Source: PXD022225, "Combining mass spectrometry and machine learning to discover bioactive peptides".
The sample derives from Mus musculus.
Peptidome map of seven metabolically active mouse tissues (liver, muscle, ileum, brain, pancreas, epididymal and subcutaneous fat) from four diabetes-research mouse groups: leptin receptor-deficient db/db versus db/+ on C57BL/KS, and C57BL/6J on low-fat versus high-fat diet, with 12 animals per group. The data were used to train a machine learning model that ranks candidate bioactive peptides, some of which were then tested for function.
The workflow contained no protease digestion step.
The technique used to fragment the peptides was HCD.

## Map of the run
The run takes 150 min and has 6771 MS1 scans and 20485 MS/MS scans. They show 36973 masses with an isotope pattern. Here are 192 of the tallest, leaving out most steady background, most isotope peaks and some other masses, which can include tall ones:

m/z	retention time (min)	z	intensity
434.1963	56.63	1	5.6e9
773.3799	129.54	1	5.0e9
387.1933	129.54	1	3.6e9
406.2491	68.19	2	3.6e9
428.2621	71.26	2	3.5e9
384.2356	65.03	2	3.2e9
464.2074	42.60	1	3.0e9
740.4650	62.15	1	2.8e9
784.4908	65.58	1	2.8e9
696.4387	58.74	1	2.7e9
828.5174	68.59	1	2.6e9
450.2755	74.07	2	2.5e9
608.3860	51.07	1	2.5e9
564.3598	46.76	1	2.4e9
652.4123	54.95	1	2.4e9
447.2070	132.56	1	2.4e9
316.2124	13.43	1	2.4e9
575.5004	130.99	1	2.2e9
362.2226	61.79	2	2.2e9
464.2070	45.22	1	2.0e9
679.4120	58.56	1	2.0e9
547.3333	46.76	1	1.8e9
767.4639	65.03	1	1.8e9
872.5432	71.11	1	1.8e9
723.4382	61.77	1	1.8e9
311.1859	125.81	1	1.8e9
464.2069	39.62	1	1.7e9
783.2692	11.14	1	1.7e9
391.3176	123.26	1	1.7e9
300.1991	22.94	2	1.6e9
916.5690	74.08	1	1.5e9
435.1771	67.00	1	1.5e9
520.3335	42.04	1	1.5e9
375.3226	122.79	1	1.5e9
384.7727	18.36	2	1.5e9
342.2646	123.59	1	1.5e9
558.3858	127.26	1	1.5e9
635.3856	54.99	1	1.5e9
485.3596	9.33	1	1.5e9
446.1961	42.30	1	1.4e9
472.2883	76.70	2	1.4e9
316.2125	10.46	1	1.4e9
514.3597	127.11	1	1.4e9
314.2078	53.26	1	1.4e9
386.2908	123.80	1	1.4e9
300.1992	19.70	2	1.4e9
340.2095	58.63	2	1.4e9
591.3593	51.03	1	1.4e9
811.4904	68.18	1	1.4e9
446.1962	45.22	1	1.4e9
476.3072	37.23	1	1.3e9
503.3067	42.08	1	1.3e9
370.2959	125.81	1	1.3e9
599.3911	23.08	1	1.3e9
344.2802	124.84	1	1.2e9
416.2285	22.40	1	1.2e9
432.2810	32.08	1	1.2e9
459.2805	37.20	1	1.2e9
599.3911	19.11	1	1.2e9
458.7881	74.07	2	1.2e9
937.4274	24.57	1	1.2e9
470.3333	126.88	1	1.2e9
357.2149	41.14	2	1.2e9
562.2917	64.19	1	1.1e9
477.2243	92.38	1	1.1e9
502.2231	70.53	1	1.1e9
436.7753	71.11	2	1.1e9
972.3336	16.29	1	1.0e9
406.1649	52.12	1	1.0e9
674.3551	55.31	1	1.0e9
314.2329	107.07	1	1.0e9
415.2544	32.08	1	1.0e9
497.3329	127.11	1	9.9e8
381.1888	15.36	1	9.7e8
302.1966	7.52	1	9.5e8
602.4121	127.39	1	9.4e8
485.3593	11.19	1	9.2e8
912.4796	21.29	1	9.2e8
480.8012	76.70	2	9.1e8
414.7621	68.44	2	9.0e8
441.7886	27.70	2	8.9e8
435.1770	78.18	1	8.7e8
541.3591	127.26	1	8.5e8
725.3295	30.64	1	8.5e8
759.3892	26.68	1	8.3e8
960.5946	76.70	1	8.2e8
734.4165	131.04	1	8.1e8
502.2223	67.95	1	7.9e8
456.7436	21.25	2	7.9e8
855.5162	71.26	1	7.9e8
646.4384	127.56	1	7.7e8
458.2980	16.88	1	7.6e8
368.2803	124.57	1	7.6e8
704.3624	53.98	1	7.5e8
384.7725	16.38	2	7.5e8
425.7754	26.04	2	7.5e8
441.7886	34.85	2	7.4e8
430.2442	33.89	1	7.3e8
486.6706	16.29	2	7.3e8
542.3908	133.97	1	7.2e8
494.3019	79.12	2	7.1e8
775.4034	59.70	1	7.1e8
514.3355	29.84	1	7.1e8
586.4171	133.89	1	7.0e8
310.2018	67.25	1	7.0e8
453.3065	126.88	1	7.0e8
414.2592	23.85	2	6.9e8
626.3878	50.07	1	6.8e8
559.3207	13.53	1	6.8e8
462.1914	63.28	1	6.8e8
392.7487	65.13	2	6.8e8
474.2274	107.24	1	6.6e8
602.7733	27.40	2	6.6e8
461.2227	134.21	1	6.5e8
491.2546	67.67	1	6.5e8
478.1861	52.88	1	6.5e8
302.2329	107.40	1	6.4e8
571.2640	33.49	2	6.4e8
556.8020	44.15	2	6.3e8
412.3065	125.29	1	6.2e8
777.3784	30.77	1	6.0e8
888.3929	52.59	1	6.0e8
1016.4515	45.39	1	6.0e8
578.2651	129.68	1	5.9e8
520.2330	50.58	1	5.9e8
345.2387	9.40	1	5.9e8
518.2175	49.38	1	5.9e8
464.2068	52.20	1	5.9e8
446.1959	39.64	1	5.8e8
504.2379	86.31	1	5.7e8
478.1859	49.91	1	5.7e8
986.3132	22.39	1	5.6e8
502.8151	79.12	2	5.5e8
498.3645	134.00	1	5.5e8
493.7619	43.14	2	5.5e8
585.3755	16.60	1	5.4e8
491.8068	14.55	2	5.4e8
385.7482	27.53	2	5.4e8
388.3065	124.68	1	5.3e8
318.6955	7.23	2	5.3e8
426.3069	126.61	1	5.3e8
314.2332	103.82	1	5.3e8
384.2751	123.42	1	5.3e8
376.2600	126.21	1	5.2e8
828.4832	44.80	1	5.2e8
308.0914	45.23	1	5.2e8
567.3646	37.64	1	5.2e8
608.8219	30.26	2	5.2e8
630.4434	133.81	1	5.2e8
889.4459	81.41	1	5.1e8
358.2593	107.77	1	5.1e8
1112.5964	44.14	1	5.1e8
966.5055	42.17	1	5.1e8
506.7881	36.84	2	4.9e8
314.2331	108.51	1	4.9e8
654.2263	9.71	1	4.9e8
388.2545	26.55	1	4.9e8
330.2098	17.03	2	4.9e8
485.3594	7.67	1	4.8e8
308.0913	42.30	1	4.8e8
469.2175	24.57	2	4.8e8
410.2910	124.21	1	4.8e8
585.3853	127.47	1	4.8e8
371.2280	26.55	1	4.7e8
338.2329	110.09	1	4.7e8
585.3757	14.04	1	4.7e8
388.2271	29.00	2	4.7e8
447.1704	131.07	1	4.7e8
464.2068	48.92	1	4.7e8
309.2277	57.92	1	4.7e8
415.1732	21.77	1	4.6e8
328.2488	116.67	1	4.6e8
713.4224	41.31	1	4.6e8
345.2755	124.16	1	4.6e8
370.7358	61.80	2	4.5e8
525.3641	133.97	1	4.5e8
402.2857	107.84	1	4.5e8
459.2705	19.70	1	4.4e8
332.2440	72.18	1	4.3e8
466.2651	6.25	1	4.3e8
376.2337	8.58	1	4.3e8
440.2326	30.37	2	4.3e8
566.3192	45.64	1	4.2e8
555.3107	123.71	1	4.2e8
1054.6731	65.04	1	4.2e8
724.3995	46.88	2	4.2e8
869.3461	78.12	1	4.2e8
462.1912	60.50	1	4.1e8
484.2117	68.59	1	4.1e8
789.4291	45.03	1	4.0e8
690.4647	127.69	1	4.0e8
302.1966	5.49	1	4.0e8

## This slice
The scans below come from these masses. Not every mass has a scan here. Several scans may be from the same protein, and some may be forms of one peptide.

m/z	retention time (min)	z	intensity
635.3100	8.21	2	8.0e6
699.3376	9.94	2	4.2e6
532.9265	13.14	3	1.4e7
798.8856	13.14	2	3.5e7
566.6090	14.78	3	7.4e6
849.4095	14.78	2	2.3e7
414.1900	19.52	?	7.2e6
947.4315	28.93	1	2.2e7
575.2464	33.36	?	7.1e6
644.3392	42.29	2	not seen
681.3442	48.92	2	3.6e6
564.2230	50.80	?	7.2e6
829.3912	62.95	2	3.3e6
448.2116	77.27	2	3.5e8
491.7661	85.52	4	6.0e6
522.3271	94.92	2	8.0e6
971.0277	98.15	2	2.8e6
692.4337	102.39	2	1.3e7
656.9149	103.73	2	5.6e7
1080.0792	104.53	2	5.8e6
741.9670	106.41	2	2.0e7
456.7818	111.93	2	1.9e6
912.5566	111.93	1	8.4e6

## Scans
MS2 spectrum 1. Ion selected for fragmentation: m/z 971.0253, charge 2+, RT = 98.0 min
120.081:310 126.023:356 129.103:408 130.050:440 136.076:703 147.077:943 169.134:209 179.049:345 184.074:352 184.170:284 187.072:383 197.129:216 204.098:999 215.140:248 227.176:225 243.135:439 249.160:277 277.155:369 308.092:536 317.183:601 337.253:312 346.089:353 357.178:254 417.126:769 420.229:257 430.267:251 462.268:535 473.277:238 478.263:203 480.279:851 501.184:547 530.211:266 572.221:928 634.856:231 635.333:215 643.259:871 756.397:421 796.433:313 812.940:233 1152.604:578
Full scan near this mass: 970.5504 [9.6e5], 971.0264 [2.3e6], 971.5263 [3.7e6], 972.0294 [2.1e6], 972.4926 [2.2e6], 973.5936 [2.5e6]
ID: LENPGTIRVGDPVYLLGQ [highly likely]
Fragment assignments: 130.050: y1-NH3, 136.076: Y immonium, 147.077: y1, 187.072: y2-NH3, 204.098: y2, 215.140: a2, 243.135: b2, 317.183: y3, 357.178: b3, 430.267: y4, 473.277: PVYL internal, 756.397: b14^2, 812.940: b15^2, 1152.604: b11

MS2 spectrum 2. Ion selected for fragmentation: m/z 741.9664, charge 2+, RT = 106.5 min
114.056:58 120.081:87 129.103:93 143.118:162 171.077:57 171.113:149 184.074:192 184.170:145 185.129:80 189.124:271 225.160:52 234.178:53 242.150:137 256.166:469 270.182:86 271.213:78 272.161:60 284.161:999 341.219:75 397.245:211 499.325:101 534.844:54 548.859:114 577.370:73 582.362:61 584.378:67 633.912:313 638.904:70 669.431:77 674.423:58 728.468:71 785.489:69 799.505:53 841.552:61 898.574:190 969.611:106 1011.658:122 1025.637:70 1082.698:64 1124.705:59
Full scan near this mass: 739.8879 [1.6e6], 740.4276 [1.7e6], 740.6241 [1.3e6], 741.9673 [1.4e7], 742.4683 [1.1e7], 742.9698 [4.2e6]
ID: [+42.0106]-AGLLKKTTGLVGLAV [almost certain]
Fragment assignments: 114.056: b1, 171.077: b2, 171.113: y2-H2O, 185.129: LA internal, 189.124: y2, 242.150: GLA internal, 256.166: a3, 270.182: GLV internal, 272.161: TGL internal, 284.161: b3, 341.219: y4-H2O, 397.245: b4, 534.844: y11-H2O^2, 582.362: b12-H2O^2, 638.904: b13-H2O^2, 674.423: b14-H2O^2, 1025.637: b10, 1124.705: b11

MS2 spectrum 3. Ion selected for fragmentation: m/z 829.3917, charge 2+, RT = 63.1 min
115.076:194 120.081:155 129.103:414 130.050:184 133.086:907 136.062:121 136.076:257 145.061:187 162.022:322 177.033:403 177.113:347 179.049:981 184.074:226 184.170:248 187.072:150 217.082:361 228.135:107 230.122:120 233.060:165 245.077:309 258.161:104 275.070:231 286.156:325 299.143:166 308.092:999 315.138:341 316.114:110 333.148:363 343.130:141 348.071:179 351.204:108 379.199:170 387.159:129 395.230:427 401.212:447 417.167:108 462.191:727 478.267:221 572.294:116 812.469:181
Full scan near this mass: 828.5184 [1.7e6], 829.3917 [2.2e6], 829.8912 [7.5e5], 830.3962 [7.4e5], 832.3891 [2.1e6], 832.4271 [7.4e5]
ID: YAKFGSNINLEADES [about even]
Fragment assignments: 120.081: F immonium, 136.076: Y immonium, 217.082: y2-H2O

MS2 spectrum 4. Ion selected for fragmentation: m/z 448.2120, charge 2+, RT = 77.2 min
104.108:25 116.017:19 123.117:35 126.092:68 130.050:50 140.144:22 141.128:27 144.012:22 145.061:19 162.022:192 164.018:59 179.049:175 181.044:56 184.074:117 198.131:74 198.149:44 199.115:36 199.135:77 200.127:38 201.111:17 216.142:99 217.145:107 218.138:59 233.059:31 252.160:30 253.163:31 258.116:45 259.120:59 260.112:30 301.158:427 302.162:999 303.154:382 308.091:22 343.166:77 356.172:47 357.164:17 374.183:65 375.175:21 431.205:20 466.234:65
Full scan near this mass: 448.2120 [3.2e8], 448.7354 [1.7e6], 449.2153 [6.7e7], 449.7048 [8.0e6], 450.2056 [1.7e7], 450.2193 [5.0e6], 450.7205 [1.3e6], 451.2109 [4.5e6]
ID: no reliable match

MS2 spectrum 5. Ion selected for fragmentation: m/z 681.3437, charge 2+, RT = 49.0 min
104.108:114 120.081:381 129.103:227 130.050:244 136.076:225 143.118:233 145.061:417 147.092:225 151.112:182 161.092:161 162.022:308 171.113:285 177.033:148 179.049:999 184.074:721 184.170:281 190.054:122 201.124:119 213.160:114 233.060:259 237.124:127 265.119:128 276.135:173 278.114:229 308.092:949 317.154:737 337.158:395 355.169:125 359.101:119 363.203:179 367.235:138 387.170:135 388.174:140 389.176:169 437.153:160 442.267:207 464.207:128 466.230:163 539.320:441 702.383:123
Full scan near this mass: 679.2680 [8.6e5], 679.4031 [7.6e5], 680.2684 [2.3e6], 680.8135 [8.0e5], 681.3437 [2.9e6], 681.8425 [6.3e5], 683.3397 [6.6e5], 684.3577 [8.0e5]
ID: no confident match

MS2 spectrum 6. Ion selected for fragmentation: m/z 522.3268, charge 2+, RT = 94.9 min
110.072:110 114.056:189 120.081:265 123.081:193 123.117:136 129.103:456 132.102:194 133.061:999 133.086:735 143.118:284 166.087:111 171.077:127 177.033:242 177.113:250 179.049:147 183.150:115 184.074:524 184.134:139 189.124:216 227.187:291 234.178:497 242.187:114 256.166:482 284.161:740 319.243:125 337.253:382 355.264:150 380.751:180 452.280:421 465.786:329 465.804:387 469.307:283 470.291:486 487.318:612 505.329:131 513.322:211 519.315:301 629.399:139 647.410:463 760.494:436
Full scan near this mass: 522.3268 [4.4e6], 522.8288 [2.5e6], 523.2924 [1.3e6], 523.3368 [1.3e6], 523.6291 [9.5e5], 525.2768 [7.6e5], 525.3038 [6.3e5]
Against scan 2, the neutral mass is about 439.28 Da lighter. Recurring here: that scan's b1, b2 and b3.
ID: [+42.0106]-AGLLKKTTGL [almost certain]
Fragment assignments: 114.056: b1, 132.102: y1, 171.077: b2, 189.124: y2, 256.166: a3, 284.161: b3, 380.751: y7^2, 465.804: y9^2, 513.322: parent-H2O^2, 519.315: y5, 629.399: y6-H2O, 647.410: y6, 760.494: y7

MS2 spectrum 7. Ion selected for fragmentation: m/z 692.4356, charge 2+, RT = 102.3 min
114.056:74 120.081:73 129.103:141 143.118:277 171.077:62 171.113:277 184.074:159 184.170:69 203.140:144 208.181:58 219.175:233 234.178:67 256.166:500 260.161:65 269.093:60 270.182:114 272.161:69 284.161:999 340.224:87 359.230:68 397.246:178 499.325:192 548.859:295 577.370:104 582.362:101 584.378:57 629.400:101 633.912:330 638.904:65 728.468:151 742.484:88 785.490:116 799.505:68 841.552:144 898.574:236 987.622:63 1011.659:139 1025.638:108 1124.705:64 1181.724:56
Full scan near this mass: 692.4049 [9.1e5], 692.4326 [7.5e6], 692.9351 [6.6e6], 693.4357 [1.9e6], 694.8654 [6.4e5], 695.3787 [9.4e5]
Against scan 2, the neutral mass is about 99.06 Da lighter. Recurring here: scan 2's b1, b2, b3, b4, b10 and b11.
ID: [+42.0106]-AGLLKKTTGLVGLA [almost certain]
Fragment assignments: 114.056: b1, 143.118: GL-CO internal, 171.077: b2, 171.113: GL internal, 203.140: y2, 256.166: a3, 260.161: y3, 270.182: GLV internal, 272.161: TGL internal, 284.161: b3, 359.230: y4, 397.246: b4, 582.362: b12-H2O^2, 638.904: b13-H2O^2, 987.622: y10, 1025.638: b10, 1124.705: b11, 1181.724: b12

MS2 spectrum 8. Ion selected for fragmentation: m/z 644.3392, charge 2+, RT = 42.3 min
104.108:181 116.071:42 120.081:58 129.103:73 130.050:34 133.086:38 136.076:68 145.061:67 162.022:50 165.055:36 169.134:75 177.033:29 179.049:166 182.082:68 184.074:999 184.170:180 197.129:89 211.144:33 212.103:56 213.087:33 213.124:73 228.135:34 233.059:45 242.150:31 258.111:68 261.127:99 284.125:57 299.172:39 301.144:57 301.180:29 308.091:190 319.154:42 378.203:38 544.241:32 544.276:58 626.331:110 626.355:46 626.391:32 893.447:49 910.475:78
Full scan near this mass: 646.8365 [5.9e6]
ID: NPGTIRVGDPVY [highly likely]
Fragment assignments: 136.076: Y immonium, 182.082: y1, 212.103: b2, 378.203: y3, 893.447: b9-NH3, 910.475: b9

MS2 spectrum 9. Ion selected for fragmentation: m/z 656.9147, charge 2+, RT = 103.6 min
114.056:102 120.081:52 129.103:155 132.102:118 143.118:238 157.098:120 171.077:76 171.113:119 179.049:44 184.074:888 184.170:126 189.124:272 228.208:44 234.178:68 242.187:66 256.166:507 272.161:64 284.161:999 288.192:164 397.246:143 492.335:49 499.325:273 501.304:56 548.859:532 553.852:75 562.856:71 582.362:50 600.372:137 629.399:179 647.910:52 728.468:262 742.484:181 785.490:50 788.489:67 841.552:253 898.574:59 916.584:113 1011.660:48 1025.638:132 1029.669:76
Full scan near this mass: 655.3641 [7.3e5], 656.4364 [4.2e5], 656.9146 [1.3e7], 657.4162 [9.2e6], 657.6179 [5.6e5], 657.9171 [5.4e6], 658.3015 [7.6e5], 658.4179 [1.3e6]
Relative to scan 7, the neutral mass is about 71.04 Da lighter. Shared peaks include that scan's b1, b2, b3, b4 and b10. Moved by the same mass: scan 7's y2 to 132.102 (y1 here), y3 to 189.124 (y2 here), y4 to 288.192 (y3 here), y10 to 916.584 (y9 here).
ID: [+42.0106]-AGLLKKTTGLVGL [almost certain]
Fragment assignments: 114.056: b1, 129.103: VG-CO internal, 132.102: y1, 157.098: VG internal, 171.077: b2, 171.113: y2-H2O, 189.124: y2, 242.187: LK internal, 256.166: a3, 272.161: TGL internal, 284.161: b3, 288.192: y3, 397.246: b4, 553.852: b11-H2O^2, 562.856: b11^2, 582.362: b12-H2O^2, 647.910: parent-H2O^2, 788.489: y8, 898.574: y9-H2O, 916.584: y9, 1011.660: y10-H2O, 1025.638: b10, 1029.669: y10

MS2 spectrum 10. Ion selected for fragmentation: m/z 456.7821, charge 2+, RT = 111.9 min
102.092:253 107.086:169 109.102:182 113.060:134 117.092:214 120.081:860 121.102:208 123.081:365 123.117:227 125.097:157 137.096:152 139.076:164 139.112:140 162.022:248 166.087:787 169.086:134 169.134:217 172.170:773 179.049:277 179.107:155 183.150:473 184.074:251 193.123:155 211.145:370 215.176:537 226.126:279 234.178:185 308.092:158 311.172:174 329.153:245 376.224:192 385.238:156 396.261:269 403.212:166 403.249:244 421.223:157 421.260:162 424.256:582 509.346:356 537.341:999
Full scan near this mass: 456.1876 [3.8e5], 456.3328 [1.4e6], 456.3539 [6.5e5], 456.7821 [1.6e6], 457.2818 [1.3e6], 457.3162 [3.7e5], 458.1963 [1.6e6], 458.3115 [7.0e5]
ID: PVGGLLPLF [highly likely]
Fragment assignments: 120.081: F immonium, 166.087: y1, 169.134: a2, 311.172: b4, 376.224: y3, 396.261: a5, 424.256: b5, 509.346: a6, 537.341: b6

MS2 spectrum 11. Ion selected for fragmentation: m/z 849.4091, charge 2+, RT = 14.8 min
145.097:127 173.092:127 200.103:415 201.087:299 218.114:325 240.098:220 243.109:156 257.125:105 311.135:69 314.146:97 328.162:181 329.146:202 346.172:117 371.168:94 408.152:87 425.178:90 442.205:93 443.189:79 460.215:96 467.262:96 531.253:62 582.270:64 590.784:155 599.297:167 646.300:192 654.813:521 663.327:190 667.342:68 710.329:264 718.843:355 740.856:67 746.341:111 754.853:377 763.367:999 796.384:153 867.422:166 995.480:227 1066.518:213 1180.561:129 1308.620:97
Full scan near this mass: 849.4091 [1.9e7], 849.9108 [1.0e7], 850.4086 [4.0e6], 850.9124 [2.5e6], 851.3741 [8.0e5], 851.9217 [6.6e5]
ID: TAPPGSKEAEAQANQQA [highly likely]
Fragment assignments: 145.097: a2, 173.092: b2, 200.103: y2-H2O, 201.087: y2-NH3, 218.114: y2, 314.146: QAN internal, 328.162: y3-H2O, 329.146: y3-NH3, 346.172: y3, 371.168: NQQ internal, 442.205: y4-H2O, 443.189: y4-NH3, 460.215: y4, 467.262: PPGSK internal, 531.253: y5, 740.856: b15^2, 754.853: y15-NH3^2, 763.367: y15^2

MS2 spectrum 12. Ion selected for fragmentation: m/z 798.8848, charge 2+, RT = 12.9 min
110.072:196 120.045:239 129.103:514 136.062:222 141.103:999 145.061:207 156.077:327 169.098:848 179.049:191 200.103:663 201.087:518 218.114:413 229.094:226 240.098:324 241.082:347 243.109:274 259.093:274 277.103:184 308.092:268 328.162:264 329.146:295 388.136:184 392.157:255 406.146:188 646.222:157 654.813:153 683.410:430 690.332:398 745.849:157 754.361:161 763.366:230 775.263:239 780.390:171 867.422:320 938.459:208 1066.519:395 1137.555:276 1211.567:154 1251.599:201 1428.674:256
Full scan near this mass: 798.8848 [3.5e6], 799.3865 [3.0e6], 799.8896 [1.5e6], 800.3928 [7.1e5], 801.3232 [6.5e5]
Compared with scan 11, this peptide measures about 101.05 Da lighter. Shared peaks include scan 11's y2 and y15^2. Shifted by that mass, divided by the ion's charge: that scan's b15^2 to 690.332 (b14^2 here).
ID: APPGSKEAEAQANQQA [almost certain]
Fragment assignments: 141.103: a2, 145.061: GS internal, 169.098: b2, 200.103: y2-H2O, 201.087: y2-NH3, 218.114: y2, 243.109: NQ internal, 328.162: y3-H2O, 329.146: y3-NH3, 690.332: b14^2, 745.849: b15-NH3^2, 754.361: b15^2, 763.366: y15^2, 867.422: b9, 938.459: b10, 1066.519: b11, 1137.555: b12, 1251.599: b13, 1428.674: y14

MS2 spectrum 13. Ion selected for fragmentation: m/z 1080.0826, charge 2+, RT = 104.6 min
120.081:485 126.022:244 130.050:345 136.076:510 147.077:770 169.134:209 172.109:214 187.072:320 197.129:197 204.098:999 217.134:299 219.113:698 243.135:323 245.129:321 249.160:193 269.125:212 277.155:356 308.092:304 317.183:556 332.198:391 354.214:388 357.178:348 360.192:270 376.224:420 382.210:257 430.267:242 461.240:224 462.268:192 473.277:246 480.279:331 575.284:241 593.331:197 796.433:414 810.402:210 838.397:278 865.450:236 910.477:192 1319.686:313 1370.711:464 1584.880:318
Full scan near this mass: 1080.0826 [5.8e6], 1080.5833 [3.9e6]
Compared with scan 1, the neutral mass is about 218.11 Da heavier. Shared peaks include scan 1's y1, y2, y3 and y4. Moved by the same mass, divided by the ion's charge: scan 1's b2 to 461.240 (b4 here), b3 to 575.284 (b5 here), b11 to 1370.711 (b13 here), b14^2 to 865.450 (b16^2 here).
ID: FALENPGTIRVGDPVYLLGQ [almost certain]
Fragment assignments: 120.081: F immonium, 130.050: y1-NH3, 136.076: Y immonium, 147.077: y1, 169.134: PV-CO internal, 187.072: y2-NH3, 197.129: PV internal, 204.098: y2, 219.113: b2, 243.135: LE internal, 249.160: YL-CO internal, 269.125: NPG internal, 277.155: YL internal, 317.183: y3, 332.198: b3, 357.178: LEN internal, 360.192: PVY internal, 376.224: VYL internal, 430.267: y4, 461.240: b4, 473.277: PVYL internal, 575.284: b5, 593.331: y5, 865.450: b16^2, 1370.711: b13, 1584.880: y15

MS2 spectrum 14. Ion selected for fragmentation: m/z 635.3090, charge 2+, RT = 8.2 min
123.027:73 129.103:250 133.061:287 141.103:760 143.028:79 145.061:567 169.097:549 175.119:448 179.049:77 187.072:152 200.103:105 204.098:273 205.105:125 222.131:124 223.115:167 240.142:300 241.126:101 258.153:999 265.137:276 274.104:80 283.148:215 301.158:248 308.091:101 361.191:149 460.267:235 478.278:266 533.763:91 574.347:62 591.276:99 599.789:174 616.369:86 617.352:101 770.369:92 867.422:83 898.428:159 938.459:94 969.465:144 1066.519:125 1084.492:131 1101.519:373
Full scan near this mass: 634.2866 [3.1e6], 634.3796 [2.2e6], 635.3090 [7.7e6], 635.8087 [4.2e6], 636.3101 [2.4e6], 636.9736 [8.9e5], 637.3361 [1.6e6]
Compared with scan 12, the neutral mass is about 327.15 Da lighter. Shared peaks include scan 12's b2, b9, b10 and b11. Shifted by that mass, divided by the ion's charge: scan 12's y14 to 1101.519 (y11 here), y15^2 to 599.789 (y12^2 here).
ID: APPGSKEAEAQAN [almost certain]
Fragment assignments: 133.061: y1, 141.103: a2, 169.097: b2, 187.072: y2-NH3, 204.098: y2, 533.763: b11^2, 591.276: y12-NH3^2, 599.789: y12^2, 867.422: b9, 938.459: b10, 1066.519: b11, 1084.492: y11-NH3, 1101.519: y11

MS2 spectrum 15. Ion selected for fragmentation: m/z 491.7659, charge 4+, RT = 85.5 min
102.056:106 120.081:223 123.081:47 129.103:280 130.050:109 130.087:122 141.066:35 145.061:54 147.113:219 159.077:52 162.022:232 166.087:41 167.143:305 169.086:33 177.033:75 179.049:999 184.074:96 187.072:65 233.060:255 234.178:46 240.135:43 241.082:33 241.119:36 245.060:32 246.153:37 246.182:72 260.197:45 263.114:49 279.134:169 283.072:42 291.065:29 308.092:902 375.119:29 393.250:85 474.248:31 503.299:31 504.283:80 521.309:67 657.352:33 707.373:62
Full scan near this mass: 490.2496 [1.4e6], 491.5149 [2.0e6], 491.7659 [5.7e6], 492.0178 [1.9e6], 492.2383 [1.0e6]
ID: no confident match

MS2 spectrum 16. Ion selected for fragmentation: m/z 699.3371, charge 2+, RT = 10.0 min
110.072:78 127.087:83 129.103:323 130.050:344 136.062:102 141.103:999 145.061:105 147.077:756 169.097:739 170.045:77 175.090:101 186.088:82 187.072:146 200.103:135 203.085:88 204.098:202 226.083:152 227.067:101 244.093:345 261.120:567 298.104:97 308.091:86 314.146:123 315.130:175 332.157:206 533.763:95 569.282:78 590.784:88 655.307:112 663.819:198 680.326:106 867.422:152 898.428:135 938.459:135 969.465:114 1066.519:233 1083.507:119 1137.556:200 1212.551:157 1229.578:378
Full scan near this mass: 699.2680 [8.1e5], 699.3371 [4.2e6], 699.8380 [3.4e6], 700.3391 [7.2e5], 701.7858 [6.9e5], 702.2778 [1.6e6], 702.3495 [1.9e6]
Compared with scan 14, this peptide measures about 128.06 Da heavier. Recurring here: scan 14's b2, b9, b10, b11 and b11^2. Moved by the same mass, divided by the ion's charge: that scan's y1 to 261.120 (y2 here), y2 to 332.157 (y3 here), y11 to 1229.578 (y12 here), y12^2 to 663.819 (y13^2 here).
ID: APPGSKEAEAQANQ [almost certain]
Fragment assignments: 130.050: y1-NH3, 141.103: a2, 145.061: GS internal, 147.077: y1, 169.097: b2, 186.088: AN internal, 200.103: AQ internal, 244.093: y2-NH3, 261.120: y2, 314.146: y3-H2O, 315.130: y3-NH3, 332.157: y3, 533.763: b11^2, 569.282: b12^2, 655.307: y13-NH3^2, 663.819: y13^2, 867.422: b9, 938.459: b10, 1066.519: b11, 1137.556: b12, 1212.551: y12-NH3, 1229.578: y12

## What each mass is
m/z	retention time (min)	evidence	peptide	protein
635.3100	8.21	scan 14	APPGSKEAEAQAN	Sh3bgrl
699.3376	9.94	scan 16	APPGSKEAEAQANQ	Sh3bgrl
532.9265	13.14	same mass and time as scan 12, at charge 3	APPGSKEAEAQANQQA	Sh3bgrl
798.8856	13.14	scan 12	APPGSKEAEAQANQQA	Sh3bgrl
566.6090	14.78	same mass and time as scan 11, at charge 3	TAPPGSKEAEAQANQQA	Sh3bgrl
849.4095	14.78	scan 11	TAPPGSKEAEAQANQQA	Sh3bgrl
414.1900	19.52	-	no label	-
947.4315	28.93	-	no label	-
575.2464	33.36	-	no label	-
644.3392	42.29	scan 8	NPGTIRVGDPVY	Mtarc1
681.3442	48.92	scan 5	no label	-
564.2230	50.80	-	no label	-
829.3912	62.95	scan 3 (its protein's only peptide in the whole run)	YAKFGSNINLEADES (uncertain)	Pfdn4, if the peptide is right (rests on one peptide)
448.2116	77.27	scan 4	no label	-
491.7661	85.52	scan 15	no label	-
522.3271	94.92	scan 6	[+42.0106]-AGLLKKTTGL	Ndufa5
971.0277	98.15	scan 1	LENPGTIRVGDPVYLLGQ	Mtarc1
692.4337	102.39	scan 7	[+42.0106]-AGLLKKTTGLVGLA	Ndufa5
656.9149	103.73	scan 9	[+42.0106]-AGLLKKTTGLVGL	Ndufa5
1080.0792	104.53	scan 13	FALENPGTIRVGDPVYLLGQ	Mtarc1
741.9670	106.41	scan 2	[+42.0106]-AGLLKKTTGLVGLAV	Ndufa5
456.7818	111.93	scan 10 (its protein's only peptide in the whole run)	PVGGLLPLF	Man1a1 (rests on one peptide)
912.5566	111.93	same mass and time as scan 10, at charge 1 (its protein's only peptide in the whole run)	PVGGLLPLF	Man1a1 (rests on one peptide)

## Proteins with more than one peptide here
- Scans 1, 8 and 13: 3 peptides of Mitochondrial amidoxime-reducing component 1 (Mtarc1, Q9CW42). These scans cover residues 321-340 of its 340 residues.
- Scans 2, 6, 7 and 9: 4 peptides of NADH dehydrogenase [ubiquinone] 1 alpha subcomplex subunit 5 (Ndufa5, Q9CPP6). These scans cover residues 2-16 of its 116 residues.
- Scans 11, 12, 14 and 16: 4 peptides of Adapter Sh3bgrl (Sh3bgrl, Q9JJU8). These scans cover residues 98-114 of its 114 residues.